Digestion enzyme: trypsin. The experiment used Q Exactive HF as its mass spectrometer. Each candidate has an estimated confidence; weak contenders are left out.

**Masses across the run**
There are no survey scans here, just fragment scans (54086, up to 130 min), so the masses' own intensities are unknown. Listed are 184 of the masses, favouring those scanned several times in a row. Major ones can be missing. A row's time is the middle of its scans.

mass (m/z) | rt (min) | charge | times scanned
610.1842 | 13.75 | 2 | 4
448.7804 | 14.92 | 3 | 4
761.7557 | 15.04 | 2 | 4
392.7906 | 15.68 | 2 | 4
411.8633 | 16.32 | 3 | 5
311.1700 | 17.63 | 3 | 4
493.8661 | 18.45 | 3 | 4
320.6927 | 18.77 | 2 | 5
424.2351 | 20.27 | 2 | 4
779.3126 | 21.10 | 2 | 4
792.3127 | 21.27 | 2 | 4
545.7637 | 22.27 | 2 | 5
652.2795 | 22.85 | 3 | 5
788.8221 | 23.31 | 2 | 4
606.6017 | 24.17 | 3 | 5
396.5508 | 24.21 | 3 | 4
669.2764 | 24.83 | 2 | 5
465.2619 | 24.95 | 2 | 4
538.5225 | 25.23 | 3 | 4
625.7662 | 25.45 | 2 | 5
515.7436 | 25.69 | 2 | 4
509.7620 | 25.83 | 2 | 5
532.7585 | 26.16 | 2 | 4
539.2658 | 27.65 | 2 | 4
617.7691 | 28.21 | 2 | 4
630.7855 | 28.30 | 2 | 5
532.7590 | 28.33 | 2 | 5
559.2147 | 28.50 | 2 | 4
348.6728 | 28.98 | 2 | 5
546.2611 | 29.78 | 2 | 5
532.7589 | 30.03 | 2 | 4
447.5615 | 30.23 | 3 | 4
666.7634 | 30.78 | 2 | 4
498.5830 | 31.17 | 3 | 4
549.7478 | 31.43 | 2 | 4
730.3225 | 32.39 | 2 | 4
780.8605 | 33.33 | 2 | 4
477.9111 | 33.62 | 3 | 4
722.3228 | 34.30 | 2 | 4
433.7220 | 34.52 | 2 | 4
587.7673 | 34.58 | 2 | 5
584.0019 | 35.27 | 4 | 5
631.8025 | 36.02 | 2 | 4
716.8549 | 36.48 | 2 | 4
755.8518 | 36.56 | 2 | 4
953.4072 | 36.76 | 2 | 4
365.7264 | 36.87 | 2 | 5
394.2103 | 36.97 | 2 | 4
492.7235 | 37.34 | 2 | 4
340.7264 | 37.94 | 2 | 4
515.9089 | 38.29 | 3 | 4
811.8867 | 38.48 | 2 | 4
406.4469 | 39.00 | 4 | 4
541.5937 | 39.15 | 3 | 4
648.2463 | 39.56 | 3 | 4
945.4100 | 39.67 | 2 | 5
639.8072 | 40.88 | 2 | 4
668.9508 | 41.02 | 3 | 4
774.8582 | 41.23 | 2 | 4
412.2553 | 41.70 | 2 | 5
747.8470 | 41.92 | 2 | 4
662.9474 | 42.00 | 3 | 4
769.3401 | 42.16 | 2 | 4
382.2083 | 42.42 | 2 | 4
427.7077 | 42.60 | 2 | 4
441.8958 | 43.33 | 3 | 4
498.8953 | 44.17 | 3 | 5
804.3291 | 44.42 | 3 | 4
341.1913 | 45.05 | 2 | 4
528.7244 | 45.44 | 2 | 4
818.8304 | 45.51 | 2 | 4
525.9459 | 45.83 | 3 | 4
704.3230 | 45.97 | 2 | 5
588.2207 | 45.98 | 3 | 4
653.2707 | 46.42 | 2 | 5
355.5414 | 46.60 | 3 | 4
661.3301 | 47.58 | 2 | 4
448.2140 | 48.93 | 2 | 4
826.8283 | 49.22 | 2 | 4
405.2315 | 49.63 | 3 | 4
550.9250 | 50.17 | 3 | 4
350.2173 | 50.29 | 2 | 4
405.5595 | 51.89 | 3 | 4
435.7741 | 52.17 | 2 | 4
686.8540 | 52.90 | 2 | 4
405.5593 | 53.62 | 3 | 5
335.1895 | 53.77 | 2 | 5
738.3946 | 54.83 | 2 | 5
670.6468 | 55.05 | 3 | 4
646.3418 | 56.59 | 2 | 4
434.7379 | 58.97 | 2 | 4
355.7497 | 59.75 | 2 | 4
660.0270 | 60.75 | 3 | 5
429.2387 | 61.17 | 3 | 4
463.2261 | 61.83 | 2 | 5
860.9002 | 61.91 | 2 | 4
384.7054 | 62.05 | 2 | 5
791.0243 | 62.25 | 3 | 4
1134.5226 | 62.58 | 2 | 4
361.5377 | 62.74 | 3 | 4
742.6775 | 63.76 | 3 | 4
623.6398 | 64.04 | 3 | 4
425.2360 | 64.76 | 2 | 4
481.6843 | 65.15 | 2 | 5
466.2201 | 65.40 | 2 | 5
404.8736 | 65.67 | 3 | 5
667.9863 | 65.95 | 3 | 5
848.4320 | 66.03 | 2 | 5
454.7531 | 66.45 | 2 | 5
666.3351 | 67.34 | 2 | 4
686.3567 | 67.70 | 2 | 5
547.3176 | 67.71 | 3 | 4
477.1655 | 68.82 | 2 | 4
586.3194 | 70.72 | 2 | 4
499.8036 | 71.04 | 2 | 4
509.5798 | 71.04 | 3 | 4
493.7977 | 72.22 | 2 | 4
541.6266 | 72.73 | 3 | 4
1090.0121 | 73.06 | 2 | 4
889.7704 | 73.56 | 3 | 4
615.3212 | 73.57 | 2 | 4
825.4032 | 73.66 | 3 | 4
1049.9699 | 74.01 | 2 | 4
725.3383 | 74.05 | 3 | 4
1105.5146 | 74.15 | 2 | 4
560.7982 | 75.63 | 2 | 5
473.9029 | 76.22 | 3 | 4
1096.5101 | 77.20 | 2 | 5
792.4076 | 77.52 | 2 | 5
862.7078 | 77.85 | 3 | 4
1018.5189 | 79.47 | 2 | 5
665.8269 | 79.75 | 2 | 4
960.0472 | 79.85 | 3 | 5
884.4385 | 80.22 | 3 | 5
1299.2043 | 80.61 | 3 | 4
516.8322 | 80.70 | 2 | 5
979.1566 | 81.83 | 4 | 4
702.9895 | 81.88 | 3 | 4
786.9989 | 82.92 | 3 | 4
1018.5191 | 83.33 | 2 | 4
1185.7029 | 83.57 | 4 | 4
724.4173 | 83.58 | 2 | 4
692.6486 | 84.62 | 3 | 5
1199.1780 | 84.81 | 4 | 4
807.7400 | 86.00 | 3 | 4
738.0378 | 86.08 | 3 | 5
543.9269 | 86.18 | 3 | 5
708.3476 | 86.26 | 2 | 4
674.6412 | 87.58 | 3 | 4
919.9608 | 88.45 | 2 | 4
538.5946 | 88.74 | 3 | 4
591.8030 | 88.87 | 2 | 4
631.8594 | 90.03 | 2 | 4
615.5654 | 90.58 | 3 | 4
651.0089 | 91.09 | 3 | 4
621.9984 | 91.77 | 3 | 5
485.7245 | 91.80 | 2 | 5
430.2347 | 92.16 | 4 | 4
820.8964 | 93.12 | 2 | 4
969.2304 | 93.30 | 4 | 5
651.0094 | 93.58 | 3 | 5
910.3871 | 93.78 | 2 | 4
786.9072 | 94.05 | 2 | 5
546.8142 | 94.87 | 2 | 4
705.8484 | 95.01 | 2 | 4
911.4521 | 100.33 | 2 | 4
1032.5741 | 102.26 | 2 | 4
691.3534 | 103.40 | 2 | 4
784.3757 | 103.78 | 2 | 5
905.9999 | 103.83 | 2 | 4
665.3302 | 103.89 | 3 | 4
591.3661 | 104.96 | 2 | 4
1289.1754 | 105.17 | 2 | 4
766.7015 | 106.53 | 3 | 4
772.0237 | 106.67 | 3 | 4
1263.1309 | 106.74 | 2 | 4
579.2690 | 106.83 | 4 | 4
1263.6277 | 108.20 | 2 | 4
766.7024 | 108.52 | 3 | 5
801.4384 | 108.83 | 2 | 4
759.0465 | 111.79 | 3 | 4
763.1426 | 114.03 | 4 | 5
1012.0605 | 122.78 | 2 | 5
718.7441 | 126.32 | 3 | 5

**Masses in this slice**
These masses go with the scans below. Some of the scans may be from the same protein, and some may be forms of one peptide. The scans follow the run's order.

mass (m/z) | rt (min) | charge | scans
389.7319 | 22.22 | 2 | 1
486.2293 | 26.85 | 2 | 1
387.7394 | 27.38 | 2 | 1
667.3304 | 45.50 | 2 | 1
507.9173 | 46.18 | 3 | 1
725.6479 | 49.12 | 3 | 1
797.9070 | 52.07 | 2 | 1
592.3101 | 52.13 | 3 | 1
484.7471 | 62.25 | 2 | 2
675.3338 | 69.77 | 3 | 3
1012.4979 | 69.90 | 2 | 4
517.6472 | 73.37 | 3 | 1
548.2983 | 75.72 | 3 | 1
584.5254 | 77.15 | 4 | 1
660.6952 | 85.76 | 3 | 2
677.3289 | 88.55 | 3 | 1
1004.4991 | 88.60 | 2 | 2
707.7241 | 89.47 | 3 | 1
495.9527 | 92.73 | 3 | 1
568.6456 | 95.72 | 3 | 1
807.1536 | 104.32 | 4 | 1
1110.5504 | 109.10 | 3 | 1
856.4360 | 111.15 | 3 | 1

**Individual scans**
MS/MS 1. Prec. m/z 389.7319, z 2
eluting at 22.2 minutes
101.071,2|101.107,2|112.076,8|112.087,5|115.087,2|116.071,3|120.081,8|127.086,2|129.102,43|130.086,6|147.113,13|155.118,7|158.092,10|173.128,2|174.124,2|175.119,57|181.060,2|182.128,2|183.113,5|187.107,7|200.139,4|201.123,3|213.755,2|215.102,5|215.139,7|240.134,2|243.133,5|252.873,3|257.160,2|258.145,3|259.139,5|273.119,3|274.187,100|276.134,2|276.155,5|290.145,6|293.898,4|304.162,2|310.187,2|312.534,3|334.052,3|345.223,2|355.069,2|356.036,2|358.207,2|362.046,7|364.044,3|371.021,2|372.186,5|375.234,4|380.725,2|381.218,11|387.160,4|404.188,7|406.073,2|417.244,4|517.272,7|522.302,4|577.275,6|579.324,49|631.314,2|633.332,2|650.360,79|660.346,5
Marked peaks: 175.119 is y1; 375.234 is y3; 522.302 is y4; 579.324 is y5; 650.360 is y6; 200.139 is b2; 257.160 is b3; 158.092 is y1-17; 259.139 is y2-17; 358.207 is y3-17; 633.332 is y6-17; 182.128 is b2-18; 183.113 is b2-17; 240.134 is b3-17; 101.107 is a1; 380.725 is parent-18^2; 381.218 is parent-17^2; 173.128 is VT-28 internal; 201.123 is VT internal; 276.134 is AGF internal; 304.162 is GFV internal; 112.087 is imm(R-17); 120.081 is imm(F)
Best match: KAGFVTR (good)

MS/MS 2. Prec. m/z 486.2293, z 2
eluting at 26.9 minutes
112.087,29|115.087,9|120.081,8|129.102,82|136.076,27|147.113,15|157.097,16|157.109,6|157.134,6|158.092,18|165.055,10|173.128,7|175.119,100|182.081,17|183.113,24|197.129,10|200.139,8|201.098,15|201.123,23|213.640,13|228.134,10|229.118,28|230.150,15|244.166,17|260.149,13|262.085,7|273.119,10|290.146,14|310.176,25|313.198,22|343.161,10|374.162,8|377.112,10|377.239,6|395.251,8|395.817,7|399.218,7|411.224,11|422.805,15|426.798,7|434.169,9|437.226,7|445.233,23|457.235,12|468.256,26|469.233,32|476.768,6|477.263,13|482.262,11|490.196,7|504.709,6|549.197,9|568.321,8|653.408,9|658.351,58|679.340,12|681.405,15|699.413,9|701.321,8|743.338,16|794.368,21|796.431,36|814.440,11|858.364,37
Marked peaks: 182.081 is y1; 310.176 is y2; 411.224 is y3; 482.262 is y4; 743.338 is y6; 858.364 is y7; 229.118 is b2; 343.161 is b3; 490.196 is b4; 679.340 is y6-64; 794.368 is y7-64; 201.123 is a2; 136.076 is imm(Y)
Best match: LDNM[Oxidation]ATKY (firm)

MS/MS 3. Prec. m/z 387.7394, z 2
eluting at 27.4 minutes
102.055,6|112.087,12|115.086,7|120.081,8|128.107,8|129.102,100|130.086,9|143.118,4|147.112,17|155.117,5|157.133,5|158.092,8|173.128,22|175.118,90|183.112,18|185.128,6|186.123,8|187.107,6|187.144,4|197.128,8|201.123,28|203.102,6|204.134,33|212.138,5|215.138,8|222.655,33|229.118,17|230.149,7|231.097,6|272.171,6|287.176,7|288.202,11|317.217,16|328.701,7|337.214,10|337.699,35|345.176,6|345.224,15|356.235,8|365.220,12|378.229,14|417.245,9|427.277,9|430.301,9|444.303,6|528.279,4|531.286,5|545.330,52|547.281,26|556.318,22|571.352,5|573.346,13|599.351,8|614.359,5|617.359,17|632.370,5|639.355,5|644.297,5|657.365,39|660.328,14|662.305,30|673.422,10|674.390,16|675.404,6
Marked peaks: 147.112 is y1; 204.134 is y2; 317.217 is y3; 430.301 is y4; 545.330 is y5; 673.422 is y6; 337.214 is y6^2; 230.149 is b2; 345.176 is b3; 129.102 is y1-18; 130.086 is y1-17; 186.123 is y2-18; 187.107 is y2-17; 328.701 is y6-17^2; 212.138 is b2-18
Best match: TKDLLGK (good)

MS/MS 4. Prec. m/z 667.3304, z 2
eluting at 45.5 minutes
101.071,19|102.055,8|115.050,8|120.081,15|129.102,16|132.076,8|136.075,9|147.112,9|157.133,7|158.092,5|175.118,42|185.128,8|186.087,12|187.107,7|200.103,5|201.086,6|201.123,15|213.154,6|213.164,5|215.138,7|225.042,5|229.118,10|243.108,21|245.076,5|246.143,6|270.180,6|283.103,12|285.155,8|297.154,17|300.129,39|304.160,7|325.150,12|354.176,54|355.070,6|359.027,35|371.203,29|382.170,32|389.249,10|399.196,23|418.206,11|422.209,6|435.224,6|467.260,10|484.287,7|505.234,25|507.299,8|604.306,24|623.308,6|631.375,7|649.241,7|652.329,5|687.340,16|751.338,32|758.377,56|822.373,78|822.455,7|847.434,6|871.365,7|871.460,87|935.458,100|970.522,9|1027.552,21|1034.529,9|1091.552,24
Marked peaks: nothing assigned
Best match: unidentified

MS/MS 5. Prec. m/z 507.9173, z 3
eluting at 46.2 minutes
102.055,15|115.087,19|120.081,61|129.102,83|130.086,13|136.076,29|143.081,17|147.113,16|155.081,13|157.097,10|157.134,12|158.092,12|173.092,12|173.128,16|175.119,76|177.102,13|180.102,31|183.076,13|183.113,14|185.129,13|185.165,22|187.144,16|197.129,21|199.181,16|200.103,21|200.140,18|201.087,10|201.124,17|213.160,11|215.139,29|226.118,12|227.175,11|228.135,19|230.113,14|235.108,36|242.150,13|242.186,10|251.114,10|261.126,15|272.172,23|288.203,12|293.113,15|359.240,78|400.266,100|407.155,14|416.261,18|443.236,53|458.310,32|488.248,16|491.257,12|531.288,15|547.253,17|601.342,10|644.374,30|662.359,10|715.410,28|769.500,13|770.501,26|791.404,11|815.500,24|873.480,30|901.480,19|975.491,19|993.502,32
Marked peaks: 147.113 is y1; 400.266 is y3; 662.359 is y5; 791.404 is y6; 975.491 is y8; 488.248 is y8^2; 261.126 is b2; 547.253 is b5; 129.102 is y1-18; 130.086 is y1-17; 197.129 is b2-64; 102.055 is imm(E); 120.081 is imm(F)
Best match: LM[Oxidation]ATNPSEFDPRK (firm)

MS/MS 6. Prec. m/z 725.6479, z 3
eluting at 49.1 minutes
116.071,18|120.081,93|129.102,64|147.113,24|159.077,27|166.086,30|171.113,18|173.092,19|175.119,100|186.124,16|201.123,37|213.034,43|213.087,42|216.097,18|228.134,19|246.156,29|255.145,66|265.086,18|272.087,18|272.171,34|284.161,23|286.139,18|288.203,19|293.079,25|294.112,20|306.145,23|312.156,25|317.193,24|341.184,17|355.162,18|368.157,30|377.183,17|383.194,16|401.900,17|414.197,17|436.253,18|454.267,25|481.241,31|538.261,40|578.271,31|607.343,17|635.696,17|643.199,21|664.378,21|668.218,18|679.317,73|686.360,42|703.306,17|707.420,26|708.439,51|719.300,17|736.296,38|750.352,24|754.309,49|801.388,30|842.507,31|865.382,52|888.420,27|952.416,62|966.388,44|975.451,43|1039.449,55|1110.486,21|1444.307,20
Marked peaks: 175.119 is y1; 246.156 is y2; 317.193 is y3; 578.271 is y5; 679.317 is y6; 750.352 is y7; 865.382 is y8; 952.416 is y9; 1039.449 is y10; 1110.486 is y11; 159.077 is b2; 306.145 is b3; 377.183 is b4; 754.309 is b7; 966.388 is b9; 686.360 is y7-64; 801.388 is y8-64; 888.420 is y9-64; 975.451 is y10-64; 736.296 is b7-18; 286.139 is DVA internal; 312.156 is PDV internal; 383.194 is PDVA internal; 120.081 is imm(F)
Best match: SAFAM[Oxidation]TEPDVASSDATNM[Oxidation]AAR (firm)

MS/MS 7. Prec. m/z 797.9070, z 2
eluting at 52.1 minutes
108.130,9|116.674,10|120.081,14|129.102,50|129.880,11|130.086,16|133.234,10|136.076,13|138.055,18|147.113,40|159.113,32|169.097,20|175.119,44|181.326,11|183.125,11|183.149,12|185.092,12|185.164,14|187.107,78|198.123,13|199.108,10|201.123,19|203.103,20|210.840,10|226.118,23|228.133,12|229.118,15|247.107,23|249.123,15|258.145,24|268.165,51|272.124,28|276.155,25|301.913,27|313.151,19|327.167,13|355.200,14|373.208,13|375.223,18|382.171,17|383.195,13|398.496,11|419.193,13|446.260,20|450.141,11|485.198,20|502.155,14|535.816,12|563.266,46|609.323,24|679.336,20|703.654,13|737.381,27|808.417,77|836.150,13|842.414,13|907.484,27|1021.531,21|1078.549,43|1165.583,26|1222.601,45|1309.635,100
Marked peaks: 147.113 is y1; 276.155 is y2; 375.223 is y3; 446.260 is y4; 609.323 is y5; 737.381 is y6; 808.417 is y7; 907.484 is y8; 1021.531 is y9; 1078.549 is y10; 1165.583 is y11; 1222.601 is y12; 1309.635 is y13; 187.107 is b2; 373.208 is b4; 129.102 is y1-18; 130.086 is y1-17; 258.145 is y2-18; 169.097 is b2-18; 268.165 is b3-18; 355.200 is b4-18; 159.113 is a2; 201.123 is VE-28 internal; 229.118 is VE internal; 136.076 is imm(Y)
Best match: VSVSGSGNVAQYAVEK (firm)

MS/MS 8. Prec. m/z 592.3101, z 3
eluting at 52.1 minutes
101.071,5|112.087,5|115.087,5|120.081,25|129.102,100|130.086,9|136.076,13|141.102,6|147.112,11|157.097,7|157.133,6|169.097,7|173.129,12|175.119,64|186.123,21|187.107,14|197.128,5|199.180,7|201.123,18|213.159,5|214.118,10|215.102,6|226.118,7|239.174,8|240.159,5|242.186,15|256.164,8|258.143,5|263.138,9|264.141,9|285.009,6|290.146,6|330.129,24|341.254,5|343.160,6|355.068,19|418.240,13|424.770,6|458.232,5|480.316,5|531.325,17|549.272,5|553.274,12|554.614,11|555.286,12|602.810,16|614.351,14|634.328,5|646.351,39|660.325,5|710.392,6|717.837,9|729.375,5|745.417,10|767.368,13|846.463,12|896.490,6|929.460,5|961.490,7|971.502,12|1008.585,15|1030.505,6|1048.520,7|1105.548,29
Marked peaks: 175.119 is y1; 290.146 is y2; 418.240 is y3; 531.325 is y4; 646.351 is y5; 745.417 is y6; 846.463 is y7; 961.490 is y8; 1048.520 is y9; 1105.548 is y10; 553.274 is y10^2; 602.810 is y11^2; 660.325 is y12^2; 717.837 is y13^2; 767.368 is y14^2; 554.614 is y15^3; 242.186 is b2; 341.254 is b3; 929.460 is b9; 1030.505 is b10; 330.129 is VDD internal; 112.087 is imm(R-17)
Best match: LKVDDVGSDTVDLKDR (firm)

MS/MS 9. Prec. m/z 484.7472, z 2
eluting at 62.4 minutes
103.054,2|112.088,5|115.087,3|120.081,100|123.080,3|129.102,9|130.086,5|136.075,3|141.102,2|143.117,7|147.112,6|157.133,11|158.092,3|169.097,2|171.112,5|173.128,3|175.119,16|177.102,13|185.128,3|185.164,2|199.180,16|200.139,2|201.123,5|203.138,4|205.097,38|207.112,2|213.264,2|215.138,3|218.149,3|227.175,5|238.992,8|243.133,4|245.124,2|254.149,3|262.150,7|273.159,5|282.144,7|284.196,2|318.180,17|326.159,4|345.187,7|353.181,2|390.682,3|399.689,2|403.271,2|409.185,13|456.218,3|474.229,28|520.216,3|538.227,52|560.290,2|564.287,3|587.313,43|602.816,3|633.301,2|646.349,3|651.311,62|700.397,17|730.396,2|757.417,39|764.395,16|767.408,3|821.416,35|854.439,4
Marked peaks: 175.119 is y1; 262.150 is y2; 409.185 is y3; 538.227 is y4; 651.311 is y5; 326.159 is y5^2; 764.395 is y6; 821.416 is y7; 205.097 is b2; 318.180 is b3; 158.092 is y1-17; 245.124 is y2-17; 345.187 is y3-64; 474.229 is y4-64; 520.216 is y4-18; 587.313 is y5-64; 633.301 is y5-18; 700.397 is y6-64; 757.417 is y7-64; 177.102 is a2; 143.117 is GL-28 internal; 171.112 is GL internal; 199.180 is LL-28 internal; 215.138 is LE-28 internal; 227.175 is LL internal; 243.133 is LE internal; 284.196 is GLL internal; 112.088 is imm(R-17); 120.081 is imm(F)
Best match: FGLLEM[Oxidation]SR (firm)

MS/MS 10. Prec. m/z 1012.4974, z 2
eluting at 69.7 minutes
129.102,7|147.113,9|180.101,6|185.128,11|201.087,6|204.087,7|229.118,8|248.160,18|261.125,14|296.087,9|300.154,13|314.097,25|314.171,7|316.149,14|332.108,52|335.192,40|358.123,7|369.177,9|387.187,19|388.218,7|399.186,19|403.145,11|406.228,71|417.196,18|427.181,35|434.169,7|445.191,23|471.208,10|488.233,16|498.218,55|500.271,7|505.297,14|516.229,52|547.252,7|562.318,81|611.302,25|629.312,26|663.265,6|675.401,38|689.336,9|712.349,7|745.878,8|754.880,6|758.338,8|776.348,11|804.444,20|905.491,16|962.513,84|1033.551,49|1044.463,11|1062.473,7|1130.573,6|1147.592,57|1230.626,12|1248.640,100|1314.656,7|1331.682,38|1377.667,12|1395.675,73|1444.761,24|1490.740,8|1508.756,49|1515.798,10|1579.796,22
Marked peaks: 147.113 is y1; 248.160 is y2; 335.192 is y3; 406.228 is y4; 505.297 is y5; 562.318 is y6; 675.401 is y7; 804.444 is y8; 905.491 is y9; 962.513 is y10; 1033.551 is y11; 1147.592 is y12; 1248.640 is y13; 1395.675 is y14; 1508.756 is y15; 754.880 is y15^2; 1579.796 is y16; 332.108 is b3; 445.191 is b4; 516.229 is b5; 629.312 is b6; 776.348 is b7; 1062.473 is b10; 129.102 is y1-18; 388.218 is y4-18; 1130.573 is y12-17; 1230.626 is y13-18; 1331.682 is y14-64; 1377.667 is y14-18; 689.336 is y14-18^2; 1444.761 is y15-64; 1490.740 is y15-18; 745.878 is y15-18^2; 1515.798 is y16-64; 314.097 is b3-18; 427.181 is b4-18; 498.218 is b5-18; 611.302 is b6-18; 712.349 is b7-64; 758.338 is b7-18; 1044.463 is b10-18; 417.196 is a4; 488.233 is a5; 185.128 is LA internal; 229.118 is DL internal; 261.125 is LM[Oxidation] internal; 300.154 is DLA internal; 316.149 is SDL internal; 387.187 is SDLA internal; 434.169 is M[Oxidation]TNA internal
Best match: ESDLALM[Oxidation]TNAGTEIGVASTK (firm)

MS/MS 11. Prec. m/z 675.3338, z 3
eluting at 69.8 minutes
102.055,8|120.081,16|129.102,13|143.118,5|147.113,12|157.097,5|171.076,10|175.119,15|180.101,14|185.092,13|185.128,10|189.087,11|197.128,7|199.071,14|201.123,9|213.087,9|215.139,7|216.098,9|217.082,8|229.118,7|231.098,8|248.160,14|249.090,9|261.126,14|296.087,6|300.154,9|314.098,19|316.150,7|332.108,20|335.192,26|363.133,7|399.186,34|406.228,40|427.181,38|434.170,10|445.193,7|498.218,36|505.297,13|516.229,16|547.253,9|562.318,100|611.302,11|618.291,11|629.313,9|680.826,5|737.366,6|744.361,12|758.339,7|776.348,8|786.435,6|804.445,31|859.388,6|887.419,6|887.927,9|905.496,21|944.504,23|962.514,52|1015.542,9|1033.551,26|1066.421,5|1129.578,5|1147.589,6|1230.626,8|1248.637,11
Same neutral mass as scan 10, at another charge and at about the same time. The peaks in common include that scan's y5, y6, y8, y9, y10, y11, y12 and y13.
Marked peaks: 147.113 is y1; 248.160 is y2; 335.192 is y3; 406.228 is y4; 505.297 is y5; 562.318 is y6; 804.445 is y8; 905.496 is y9; 962.514 is y10; 1033.551 is y11; 1147.589 is y12; 1248.637 is y13; 217.082 is b2; 332.108 is b3; 445.193 is b4; 516.229 is b5; 629.313 is b6; 776.348 is b7; 129.102 is y1-18; 786.435 is y8-18; 944.504 is y10-18; 1015.542 is y11-18; 1129.578 is y12-18; 1230.626 is y13-18; 199.071 is b2-18; 314.098 is b3-18; 427.181 is b4-18; 498.218 is b5-18; 611.302 is b6-18; 758.339 is b7-18; 859.388 is b8-18; 102.055 is a1; 189.087 is a2; 157.097 is GV internal; 185.128 is LA internal; 201.123 is DL-28 internal; 213.087 is TE-18 internal; 216.098 is TN internal; 229.118 is DL internal; 231.098 is TE internal; 249.090 is M[Oxidation]T internal; 261.126 is LM[Oxidation] internal; 300.154 is DLA internal; 316.150 is SDL internal; 363.133 is M[Oxidation]TN internal; 434.170 is M[Oxidation]TNA internal
Best match: ESDLALM[Oxidation]TNAGTEIGVASTK (firm)

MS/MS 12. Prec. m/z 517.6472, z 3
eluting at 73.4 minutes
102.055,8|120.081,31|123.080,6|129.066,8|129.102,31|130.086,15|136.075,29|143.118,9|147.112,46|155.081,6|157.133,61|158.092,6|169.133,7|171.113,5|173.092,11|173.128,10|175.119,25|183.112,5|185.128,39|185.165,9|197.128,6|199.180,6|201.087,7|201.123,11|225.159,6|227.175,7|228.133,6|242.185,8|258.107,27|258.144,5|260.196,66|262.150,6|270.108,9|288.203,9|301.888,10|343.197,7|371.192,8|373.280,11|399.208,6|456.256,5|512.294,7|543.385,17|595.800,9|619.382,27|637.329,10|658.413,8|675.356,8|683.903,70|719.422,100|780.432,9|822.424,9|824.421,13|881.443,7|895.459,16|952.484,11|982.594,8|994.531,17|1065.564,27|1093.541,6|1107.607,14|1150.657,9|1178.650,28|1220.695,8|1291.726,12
Marked peaks: 147.112 is y1; 260.196 is y2; 373.280 is y3; 543.385 is y5; 658.413 is y6; 982.594 is y9; 619.382 is y11^2; 683.903 is y12^2; 719.422 is y13^2; 185.128 is b2; 1065.564 is b10; 1178.650 is b11; 1291.726 is b12; 129.102 is y1-18; 130.086 is y1-17; 242.185 is y2-18; 157.133 is a2; 1150.657 is a11; 143.118 is GI-28 internal; 171.113 is GI internal; 173.092 is AE-28 internal; 199.180 is II-28 internal; 201.087 is AE internal; 227.175 is II internal; 228.133 is QV internal; 456.256 is AEVR internal; 102.055 is imm(E)
Best match: IAEVRPQVS[Formyl]GIILK (good)

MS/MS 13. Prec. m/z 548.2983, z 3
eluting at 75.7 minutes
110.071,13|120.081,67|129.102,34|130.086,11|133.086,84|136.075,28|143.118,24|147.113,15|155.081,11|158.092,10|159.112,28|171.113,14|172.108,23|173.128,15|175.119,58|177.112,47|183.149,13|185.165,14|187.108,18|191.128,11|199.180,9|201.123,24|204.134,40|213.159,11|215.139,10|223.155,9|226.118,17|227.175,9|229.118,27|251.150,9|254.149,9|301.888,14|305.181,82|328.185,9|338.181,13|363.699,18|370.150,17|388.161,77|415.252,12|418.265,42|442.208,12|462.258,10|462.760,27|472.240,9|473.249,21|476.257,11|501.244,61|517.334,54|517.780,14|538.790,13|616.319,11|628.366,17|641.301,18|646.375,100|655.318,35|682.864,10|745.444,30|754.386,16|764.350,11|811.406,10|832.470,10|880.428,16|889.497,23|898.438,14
Marked peaks: 147.113 is y1; 646.375 is y6; 745.444 is y7; 832.470 is y8; 889.497 is y9; 628.366 is y13^2; 388.161 is b3; 501.244 is b4; 655.318 is b6; 754.386 is b7; 811.406 is b8; 898.438 is b9; 129.102 is y1-18; 130.086 is y1-17; 201.123 is y2-17; 415.252 is y4-17; 370.150 is b3-18; 880.428 is b9-18; 473.249 is a4; 254.149 is PGV internal; 328.185 is E[Methyl]AI internal; 338.181 is SHI internal; 110.071 is imm(H); 136.075 is imm(Y)
Best match: YSHIPGVGSVE[Methyl]AITAK (speculative)

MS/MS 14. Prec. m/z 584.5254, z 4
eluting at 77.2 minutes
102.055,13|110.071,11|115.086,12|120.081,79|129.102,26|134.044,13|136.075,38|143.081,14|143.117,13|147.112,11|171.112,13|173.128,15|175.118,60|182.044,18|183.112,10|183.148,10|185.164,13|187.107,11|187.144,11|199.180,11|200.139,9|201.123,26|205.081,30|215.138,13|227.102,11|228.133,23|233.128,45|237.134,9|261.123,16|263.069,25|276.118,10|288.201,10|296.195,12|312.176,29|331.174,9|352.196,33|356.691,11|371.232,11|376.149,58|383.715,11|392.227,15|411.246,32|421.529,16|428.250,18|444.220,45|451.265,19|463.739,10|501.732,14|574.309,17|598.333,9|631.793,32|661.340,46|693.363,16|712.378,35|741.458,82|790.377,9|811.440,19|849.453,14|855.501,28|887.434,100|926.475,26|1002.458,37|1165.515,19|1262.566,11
Marked peaks: 175.118 is y1; 312.176 is y2; 411.246 is y3; 574.309 is y4; 661.340 is y5; 331.174 is y5^2; 790.377 is y6; 887.434 is y7; 444.220 is y7^2; 1002.458 is y8; 501.732 is y8^2; 1165.515 is y9; 1262.566 is y10; 631.793 is y10^2; 421.529 is y10^3; 215.138 is b2; 352.196 is b3; 451.265 is b4; 598.333 is b5; 712.378 is b6; 356.691 is b6^2; 811.440 is b7; 926.475 is b8; 463.739 is b8^2; 187.144 is a2; 227.102 is PE internal; 233.128 is PY-28 internal; 237.134 is HV internal; 261.123 is PY internal; 263.069 is DM[Oxidation] internal; 376.149 is PYD internal; 102.055 is imm(E); 110.071 is imm(H); 120.081 is imm(F); 136.075 is imm(Y)
Best match: ITHVFNVDM[Oxidation]PYDPESYVHR (firm)

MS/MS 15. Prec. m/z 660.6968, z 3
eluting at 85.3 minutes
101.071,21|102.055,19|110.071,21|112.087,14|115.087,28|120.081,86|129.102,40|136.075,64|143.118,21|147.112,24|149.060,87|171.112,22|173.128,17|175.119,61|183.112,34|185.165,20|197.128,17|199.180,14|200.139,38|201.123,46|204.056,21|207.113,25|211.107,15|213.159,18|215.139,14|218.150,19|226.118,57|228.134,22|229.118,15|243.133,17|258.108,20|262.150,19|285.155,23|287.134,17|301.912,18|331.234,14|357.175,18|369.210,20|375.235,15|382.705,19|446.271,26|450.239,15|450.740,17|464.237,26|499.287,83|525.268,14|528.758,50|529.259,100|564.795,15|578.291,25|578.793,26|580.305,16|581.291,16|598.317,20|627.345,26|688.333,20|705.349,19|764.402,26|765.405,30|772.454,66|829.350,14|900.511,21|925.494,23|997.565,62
Marked peaks: nothing assigned
Best match: no peptide assigned

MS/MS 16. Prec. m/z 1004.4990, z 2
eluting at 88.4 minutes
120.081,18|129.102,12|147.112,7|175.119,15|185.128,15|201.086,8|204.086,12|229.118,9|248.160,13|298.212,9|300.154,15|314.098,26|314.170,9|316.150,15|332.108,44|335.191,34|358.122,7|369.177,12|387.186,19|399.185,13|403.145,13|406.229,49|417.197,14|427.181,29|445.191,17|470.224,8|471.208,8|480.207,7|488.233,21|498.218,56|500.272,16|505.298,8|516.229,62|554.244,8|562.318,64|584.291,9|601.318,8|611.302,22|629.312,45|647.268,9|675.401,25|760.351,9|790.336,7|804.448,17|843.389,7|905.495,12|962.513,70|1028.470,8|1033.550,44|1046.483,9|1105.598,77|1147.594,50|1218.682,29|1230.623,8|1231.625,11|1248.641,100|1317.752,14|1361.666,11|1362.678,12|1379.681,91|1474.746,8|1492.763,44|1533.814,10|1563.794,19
Relative to scan 11, this peptide measures about 16.00 Da lighter. The peaks in common include scan 11's y5, y6, y8, y9, y10, y11, y12 and y13. Moved by the same mass: scan 11's b7 to 760.351.
Marked peaks: 147.112 is y1; 248.160 is y2; 335.191 is y3; 406.229 is y4; 505.298 is y5; 562.318 is y6; 675.401 is y7; 804.448 is y8; 905.495 is y9; 962.513 is y10; 1033.550 is y11; 1147.594 is y12; 1248.641 is y13; 1379.681 is y14; 1492.763 is y15; 1563.794 is y16; 332.108 is b3; 445.191 is b4; 516.229 is b5; 629.312 is b6; 760.351 is b7; 1046.483 is b10; 129.102 is y1-18; 1230.623 is y13-18; 1361.666 is y14-18; 1474.746 is y15-18; 314.098 is b3-18; 427.181 is b4-18; 498.218 is b5-18; 611.302 is b6-18; 843.389 is b8-18; 1028.470 is b10-18; 417.197 is a4; 488.233 is a5; 601.318 is a6; 185.128 is LA internal; 229.118 is DL internal; 298.212 is LAL internal; 300.154 is DLA internal; 316.150 is SDL internal; 387.186 is SDLA internal; 1231.625 is y13-18 isotope; 1362.678 is y14-18 isotope
Best match: ESDLALMTNAGTEIGVASTK (firm)

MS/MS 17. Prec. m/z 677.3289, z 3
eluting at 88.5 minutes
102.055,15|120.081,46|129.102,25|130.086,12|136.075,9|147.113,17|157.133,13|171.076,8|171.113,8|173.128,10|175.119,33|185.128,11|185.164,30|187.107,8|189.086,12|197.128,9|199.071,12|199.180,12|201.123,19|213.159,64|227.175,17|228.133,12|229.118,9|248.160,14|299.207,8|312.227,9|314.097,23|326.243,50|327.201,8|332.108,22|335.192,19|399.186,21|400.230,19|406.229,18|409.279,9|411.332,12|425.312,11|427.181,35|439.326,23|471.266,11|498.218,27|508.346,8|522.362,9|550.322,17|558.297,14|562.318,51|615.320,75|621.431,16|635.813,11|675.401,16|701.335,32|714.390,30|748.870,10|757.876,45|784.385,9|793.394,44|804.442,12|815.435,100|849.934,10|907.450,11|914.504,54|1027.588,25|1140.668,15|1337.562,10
Relative to scan 16, the neutral mass is about 21.98 Da heavier. The peaks in common include scan 16's b3, y1, y2, y3, y4, y6 and y7.
Marked peaks: 147.113 is y1; 248.160 is y2; 335.192 is y3; 406.229 is y4; 562.318 is y6; 675.401 is y7; 635.813 is y13^2; 701.335 is y14^2; 757.876 is y15^2; 793.394 is y16^2; 849.934 is y17^2; 907.450 is y18^2; 332.108 is b3; 129.102 is y1-18; 130.086 is y1-17; 748.870 is y15-18^2; 784.385 is y16-18^2; 199.071 is b2-18; 314.097 is b3-18; 427.181 is b4-18; 498.218 is b5-18; 1337.562 is b13-18; 102.055 is a1; 189.086 is a2; 228.133 is GVA internal
Best match: ESDLALMTNAGTEIGVASTK plus a sodium ion in place of a proton (+21.982 Da), site not determined (good)

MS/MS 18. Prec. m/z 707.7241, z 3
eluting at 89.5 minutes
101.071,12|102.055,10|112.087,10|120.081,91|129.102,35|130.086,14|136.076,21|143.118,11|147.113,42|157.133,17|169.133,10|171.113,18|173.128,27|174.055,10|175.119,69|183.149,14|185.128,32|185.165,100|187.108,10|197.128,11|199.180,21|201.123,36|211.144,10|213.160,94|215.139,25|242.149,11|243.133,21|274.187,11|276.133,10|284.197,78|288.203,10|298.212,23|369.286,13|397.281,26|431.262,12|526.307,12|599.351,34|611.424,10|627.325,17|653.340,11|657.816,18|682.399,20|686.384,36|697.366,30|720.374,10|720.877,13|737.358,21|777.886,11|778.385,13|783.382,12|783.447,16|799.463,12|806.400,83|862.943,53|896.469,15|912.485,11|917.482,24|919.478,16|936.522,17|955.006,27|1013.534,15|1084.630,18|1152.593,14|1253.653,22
Marked peaks: 147.113 is y1; 431.262 is y4; 599.351 is y6; 686.384 is y7; 799.463 is y8; 936.522 is y9; 1152.593 is y11; 1253.653 is y12; 627.325 is y12^2; 720.374 is y14^2; 777.886 is y15^2; 806.400 is y16^2; 862.943 is y17^2; 919.478 is y18^2; 955.006 is y19^2; 213.160 is b2; 284.197 is b3; 397.281 is b4; 129.102 is y1-18; 130.086 is y1-17; 185.165 is a2; 369.286 is a4; 143.118 is LG-28 internal; 157.133 is LA-28 internal; 171.113 is LG internal; 173.128 is VT-28 internal; 185.128 is LA internal; 187.108 is SV internal; 201.123 is VT internal; 298.212 is LAL internal; 720.877 is y14^2 isotope; 778.385 is y15^2 isotope
Best match: VLALLGDSVTTDHISPAGNIK (firm)

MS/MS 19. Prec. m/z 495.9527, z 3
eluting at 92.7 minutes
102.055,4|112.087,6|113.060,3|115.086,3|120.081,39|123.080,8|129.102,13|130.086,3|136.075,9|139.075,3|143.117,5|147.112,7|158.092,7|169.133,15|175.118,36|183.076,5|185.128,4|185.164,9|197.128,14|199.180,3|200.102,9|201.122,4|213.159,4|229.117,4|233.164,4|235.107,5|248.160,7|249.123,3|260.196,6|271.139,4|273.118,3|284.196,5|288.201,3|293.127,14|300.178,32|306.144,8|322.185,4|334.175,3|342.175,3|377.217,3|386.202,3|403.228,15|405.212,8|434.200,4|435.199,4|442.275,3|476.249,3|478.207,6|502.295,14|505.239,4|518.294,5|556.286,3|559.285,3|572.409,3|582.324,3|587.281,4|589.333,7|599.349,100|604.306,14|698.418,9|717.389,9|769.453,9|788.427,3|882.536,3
Marked peaks: 175.118 is y1; 403.228 is y3; 502.295 is y4; 599.349 is y5; 300.178 is y5^2; 698.418 is y6; 769.453 is y7; 882.536 is y8; 200.102 is b2; 271.139 is b3; 342.175 is b4; 505.239 is b5; 604.306 is b6; 717.389 is b7; 788.427 is b8; 158.092 is y1-17; 273.118 is y2-17; 386.202 is y3-17; 582.324 is y5-17; 183.076 is b2-17; 587.281 is b6-17; 169.133 is VP-28 internal; 185.128 is LA internal; 185.164 is VL-28 internal; 197.128 is VP internal; 201.122 is ID-28 internal; 213.159 is VL internal; 229.117 is ID internal; 235.107 is AY internal; 284.196 is VLA internal; 306.144 is AAY internal; 334.175 is AYV internal; 405.212 is AAYV internal; 434.200 is QAAY internal; 112.087 is imm(R-17); 136.075 is imm(Y)
Best match: AQAAYVLAVPVIDR (firm)

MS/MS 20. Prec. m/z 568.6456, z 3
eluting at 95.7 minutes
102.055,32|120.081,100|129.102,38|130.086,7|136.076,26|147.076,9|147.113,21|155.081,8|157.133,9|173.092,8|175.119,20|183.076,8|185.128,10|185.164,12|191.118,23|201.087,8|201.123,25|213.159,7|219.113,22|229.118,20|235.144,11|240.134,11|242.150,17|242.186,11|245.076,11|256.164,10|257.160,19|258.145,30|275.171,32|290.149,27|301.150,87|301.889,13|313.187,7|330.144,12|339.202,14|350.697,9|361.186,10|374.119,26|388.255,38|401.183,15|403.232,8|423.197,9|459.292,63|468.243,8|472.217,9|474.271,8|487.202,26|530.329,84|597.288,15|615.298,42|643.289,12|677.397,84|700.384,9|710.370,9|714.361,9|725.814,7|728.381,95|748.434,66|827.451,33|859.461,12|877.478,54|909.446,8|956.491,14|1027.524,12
Marked peaks: nothing assigned
Best match: no confident match

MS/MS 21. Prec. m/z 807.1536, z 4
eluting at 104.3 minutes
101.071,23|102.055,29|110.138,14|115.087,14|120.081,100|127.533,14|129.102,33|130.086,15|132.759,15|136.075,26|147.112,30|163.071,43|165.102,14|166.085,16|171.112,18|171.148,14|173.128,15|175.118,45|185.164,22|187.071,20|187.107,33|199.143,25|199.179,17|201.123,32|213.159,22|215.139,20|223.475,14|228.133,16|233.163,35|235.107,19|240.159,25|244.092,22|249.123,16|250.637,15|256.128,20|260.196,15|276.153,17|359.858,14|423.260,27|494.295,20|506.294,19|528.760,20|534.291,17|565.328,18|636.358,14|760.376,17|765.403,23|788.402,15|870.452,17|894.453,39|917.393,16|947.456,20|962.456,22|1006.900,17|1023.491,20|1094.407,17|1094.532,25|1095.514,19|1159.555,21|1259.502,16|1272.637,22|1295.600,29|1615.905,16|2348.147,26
Marked peaks: 147.112 is y1; 260.196 is y2; 423.260 is y3; 494.295 is y4; 565.328 is y5; 765.403 is y7; 894.453 is y8; 1023.491 is y9; 1094.532 is y10; 1295.600 is y13; 1159.555 is b10; 1272.637 is b11; 129.102 is y1-18; 130.086 is y1-17; 233.163 is a2; 228.133 is IGG internal; 101.071 is imm(Q); 102.055 is imm(E); 120.081 is imm(F); 136.075 is imm(Y)
Best match: LFQEDPKTEAIVM[Oxidation]IGEIGGSAEEEAAAYIK (good)

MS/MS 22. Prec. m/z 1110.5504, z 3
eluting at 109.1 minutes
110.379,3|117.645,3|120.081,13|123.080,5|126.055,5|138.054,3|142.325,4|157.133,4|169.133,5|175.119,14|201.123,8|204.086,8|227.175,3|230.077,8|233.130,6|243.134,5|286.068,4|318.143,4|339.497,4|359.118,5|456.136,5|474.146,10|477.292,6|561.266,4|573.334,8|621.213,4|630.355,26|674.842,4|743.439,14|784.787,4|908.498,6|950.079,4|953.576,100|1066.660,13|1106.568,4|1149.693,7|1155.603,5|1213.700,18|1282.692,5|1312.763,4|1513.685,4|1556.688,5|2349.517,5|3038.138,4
Marked peaks: 175.119 is y1; 573.334 is y5; 630.355 is y6; 743.439 is y7; 953.576 is y9; 477.292 is y9^2; 1066.660 is y10; 1213.700 is y11; 1312.763 is y12; 1149.693 is y11-64; 227.175 is LL internal; 318.143 is GPY internal; 120.081 is imm(F)
Best match: SDEDFGQTLGYWGVGSGPYVM[Oxidation]IPLLGPSTLR selected as M+1 (good)

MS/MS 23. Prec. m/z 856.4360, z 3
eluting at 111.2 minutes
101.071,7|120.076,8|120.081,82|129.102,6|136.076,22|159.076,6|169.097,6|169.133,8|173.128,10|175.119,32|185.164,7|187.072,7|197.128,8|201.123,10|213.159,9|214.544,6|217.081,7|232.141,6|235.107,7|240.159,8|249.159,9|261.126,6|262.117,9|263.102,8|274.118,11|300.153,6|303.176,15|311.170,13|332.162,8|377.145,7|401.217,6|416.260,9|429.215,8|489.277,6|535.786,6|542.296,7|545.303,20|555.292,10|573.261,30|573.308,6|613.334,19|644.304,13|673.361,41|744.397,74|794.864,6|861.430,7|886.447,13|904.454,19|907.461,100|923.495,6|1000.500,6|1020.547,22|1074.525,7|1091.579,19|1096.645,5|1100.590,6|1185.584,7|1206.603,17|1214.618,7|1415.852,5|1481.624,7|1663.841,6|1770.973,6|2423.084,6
Marked peaks: 175.119 is y1; 303.176 is y2; 416.260 is y3; 545.303 is y4; 673.361 is y5; 744.397 is y6; 907.461 is y7; 1020.547 is y8; 1091.579 is y9; 1206.603 is y10; 1663.841 is y14; 573.308 is b6; 904.454 is b9; 1100.590 is b11; 1214.618 is b12; 274.118 is b3-18; 555.292 is b6-18; 886.447 is b9-18; 159.076 is DA-28 internal; 169.097 is PA internal; 169.133 is PV-28 internal; 187.072 is DA internal; 197.128 is PV internal; 235.107 is SF internal; 261.126 is LM[Oxidation] internal; 262.117 is NF internal; 263.102 is FD internal; 300.153 is DAL internal; 311.170 is PVN internal; 332.162 is SFP internal; 377.145 is NFD internal; 429.215 is PALM[Oxidation] internal; 542.296 is PALM[Oxidation]L internal; 573.261 is PVNFD internal; 613.334 is PALM[Oxidation]LA internal; 644.304 is PVNFDA internal; 101.071 is imm(Q); 120.081 is imm(F); 136.076 is imm(Y)
Best match: GSFPALM[Oxidation]LAPVNFDALYAQELQR (firm)

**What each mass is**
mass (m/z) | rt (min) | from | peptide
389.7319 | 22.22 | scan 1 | KAGFVTR
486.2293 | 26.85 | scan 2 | LDNM[Oxidation]ATKY
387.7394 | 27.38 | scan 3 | TKDLLGK
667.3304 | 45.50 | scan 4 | no label
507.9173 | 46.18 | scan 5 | LM[Oxidation]ATNPSEFDPRK
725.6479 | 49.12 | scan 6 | SAFAM[Oxidation]TEPDVASSDATNM[Oxidation]AAR
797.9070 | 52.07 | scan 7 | VSVSGSGNVAQYAVEK
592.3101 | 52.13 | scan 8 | LKVDDVGSDTVDLKDR
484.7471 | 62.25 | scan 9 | FGLLEM[Oxidation]SR
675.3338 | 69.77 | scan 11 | ESDLALM[Oxidation]TNAGTEIGVASTK
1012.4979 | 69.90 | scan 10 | ESDLALM[Oxidation]TNAGTEIGVASTK
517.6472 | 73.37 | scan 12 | IAEVRPQVS[Formyl]GIILK
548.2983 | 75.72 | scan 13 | YSHIPGVGSVE[Methyl]AITAK (only a guess)
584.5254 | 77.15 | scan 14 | ITHVFNVDM[Oxidation]PYDPESYVHR
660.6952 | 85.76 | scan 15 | no label
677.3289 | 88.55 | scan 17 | ESDLALMTNAGTEIGVASTK, carrying a sodium ion in place of a proton (+21.982 Da) at an undetermined site
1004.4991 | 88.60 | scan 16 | ESDLALMTNAGTEIGVASTK
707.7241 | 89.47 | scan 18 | VLALLGDSVTTDHISPAGNIK
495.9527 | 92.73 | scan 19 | AQAAYVLAVPVIDR
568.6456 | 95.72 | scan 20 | no label
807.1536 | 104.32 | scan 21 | LFQEDPKTEAIVM[Oxidation]IGEIGGSAEEEAAAYIK
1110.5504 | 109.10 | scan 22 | SDEDFGQTLGYWGVGSGPYVM[Oxidation]IPLLGPSTLR selected as M+1
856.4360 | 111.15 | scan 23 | GSFPALM[Oxidation]LAPVNFDALYAQELQR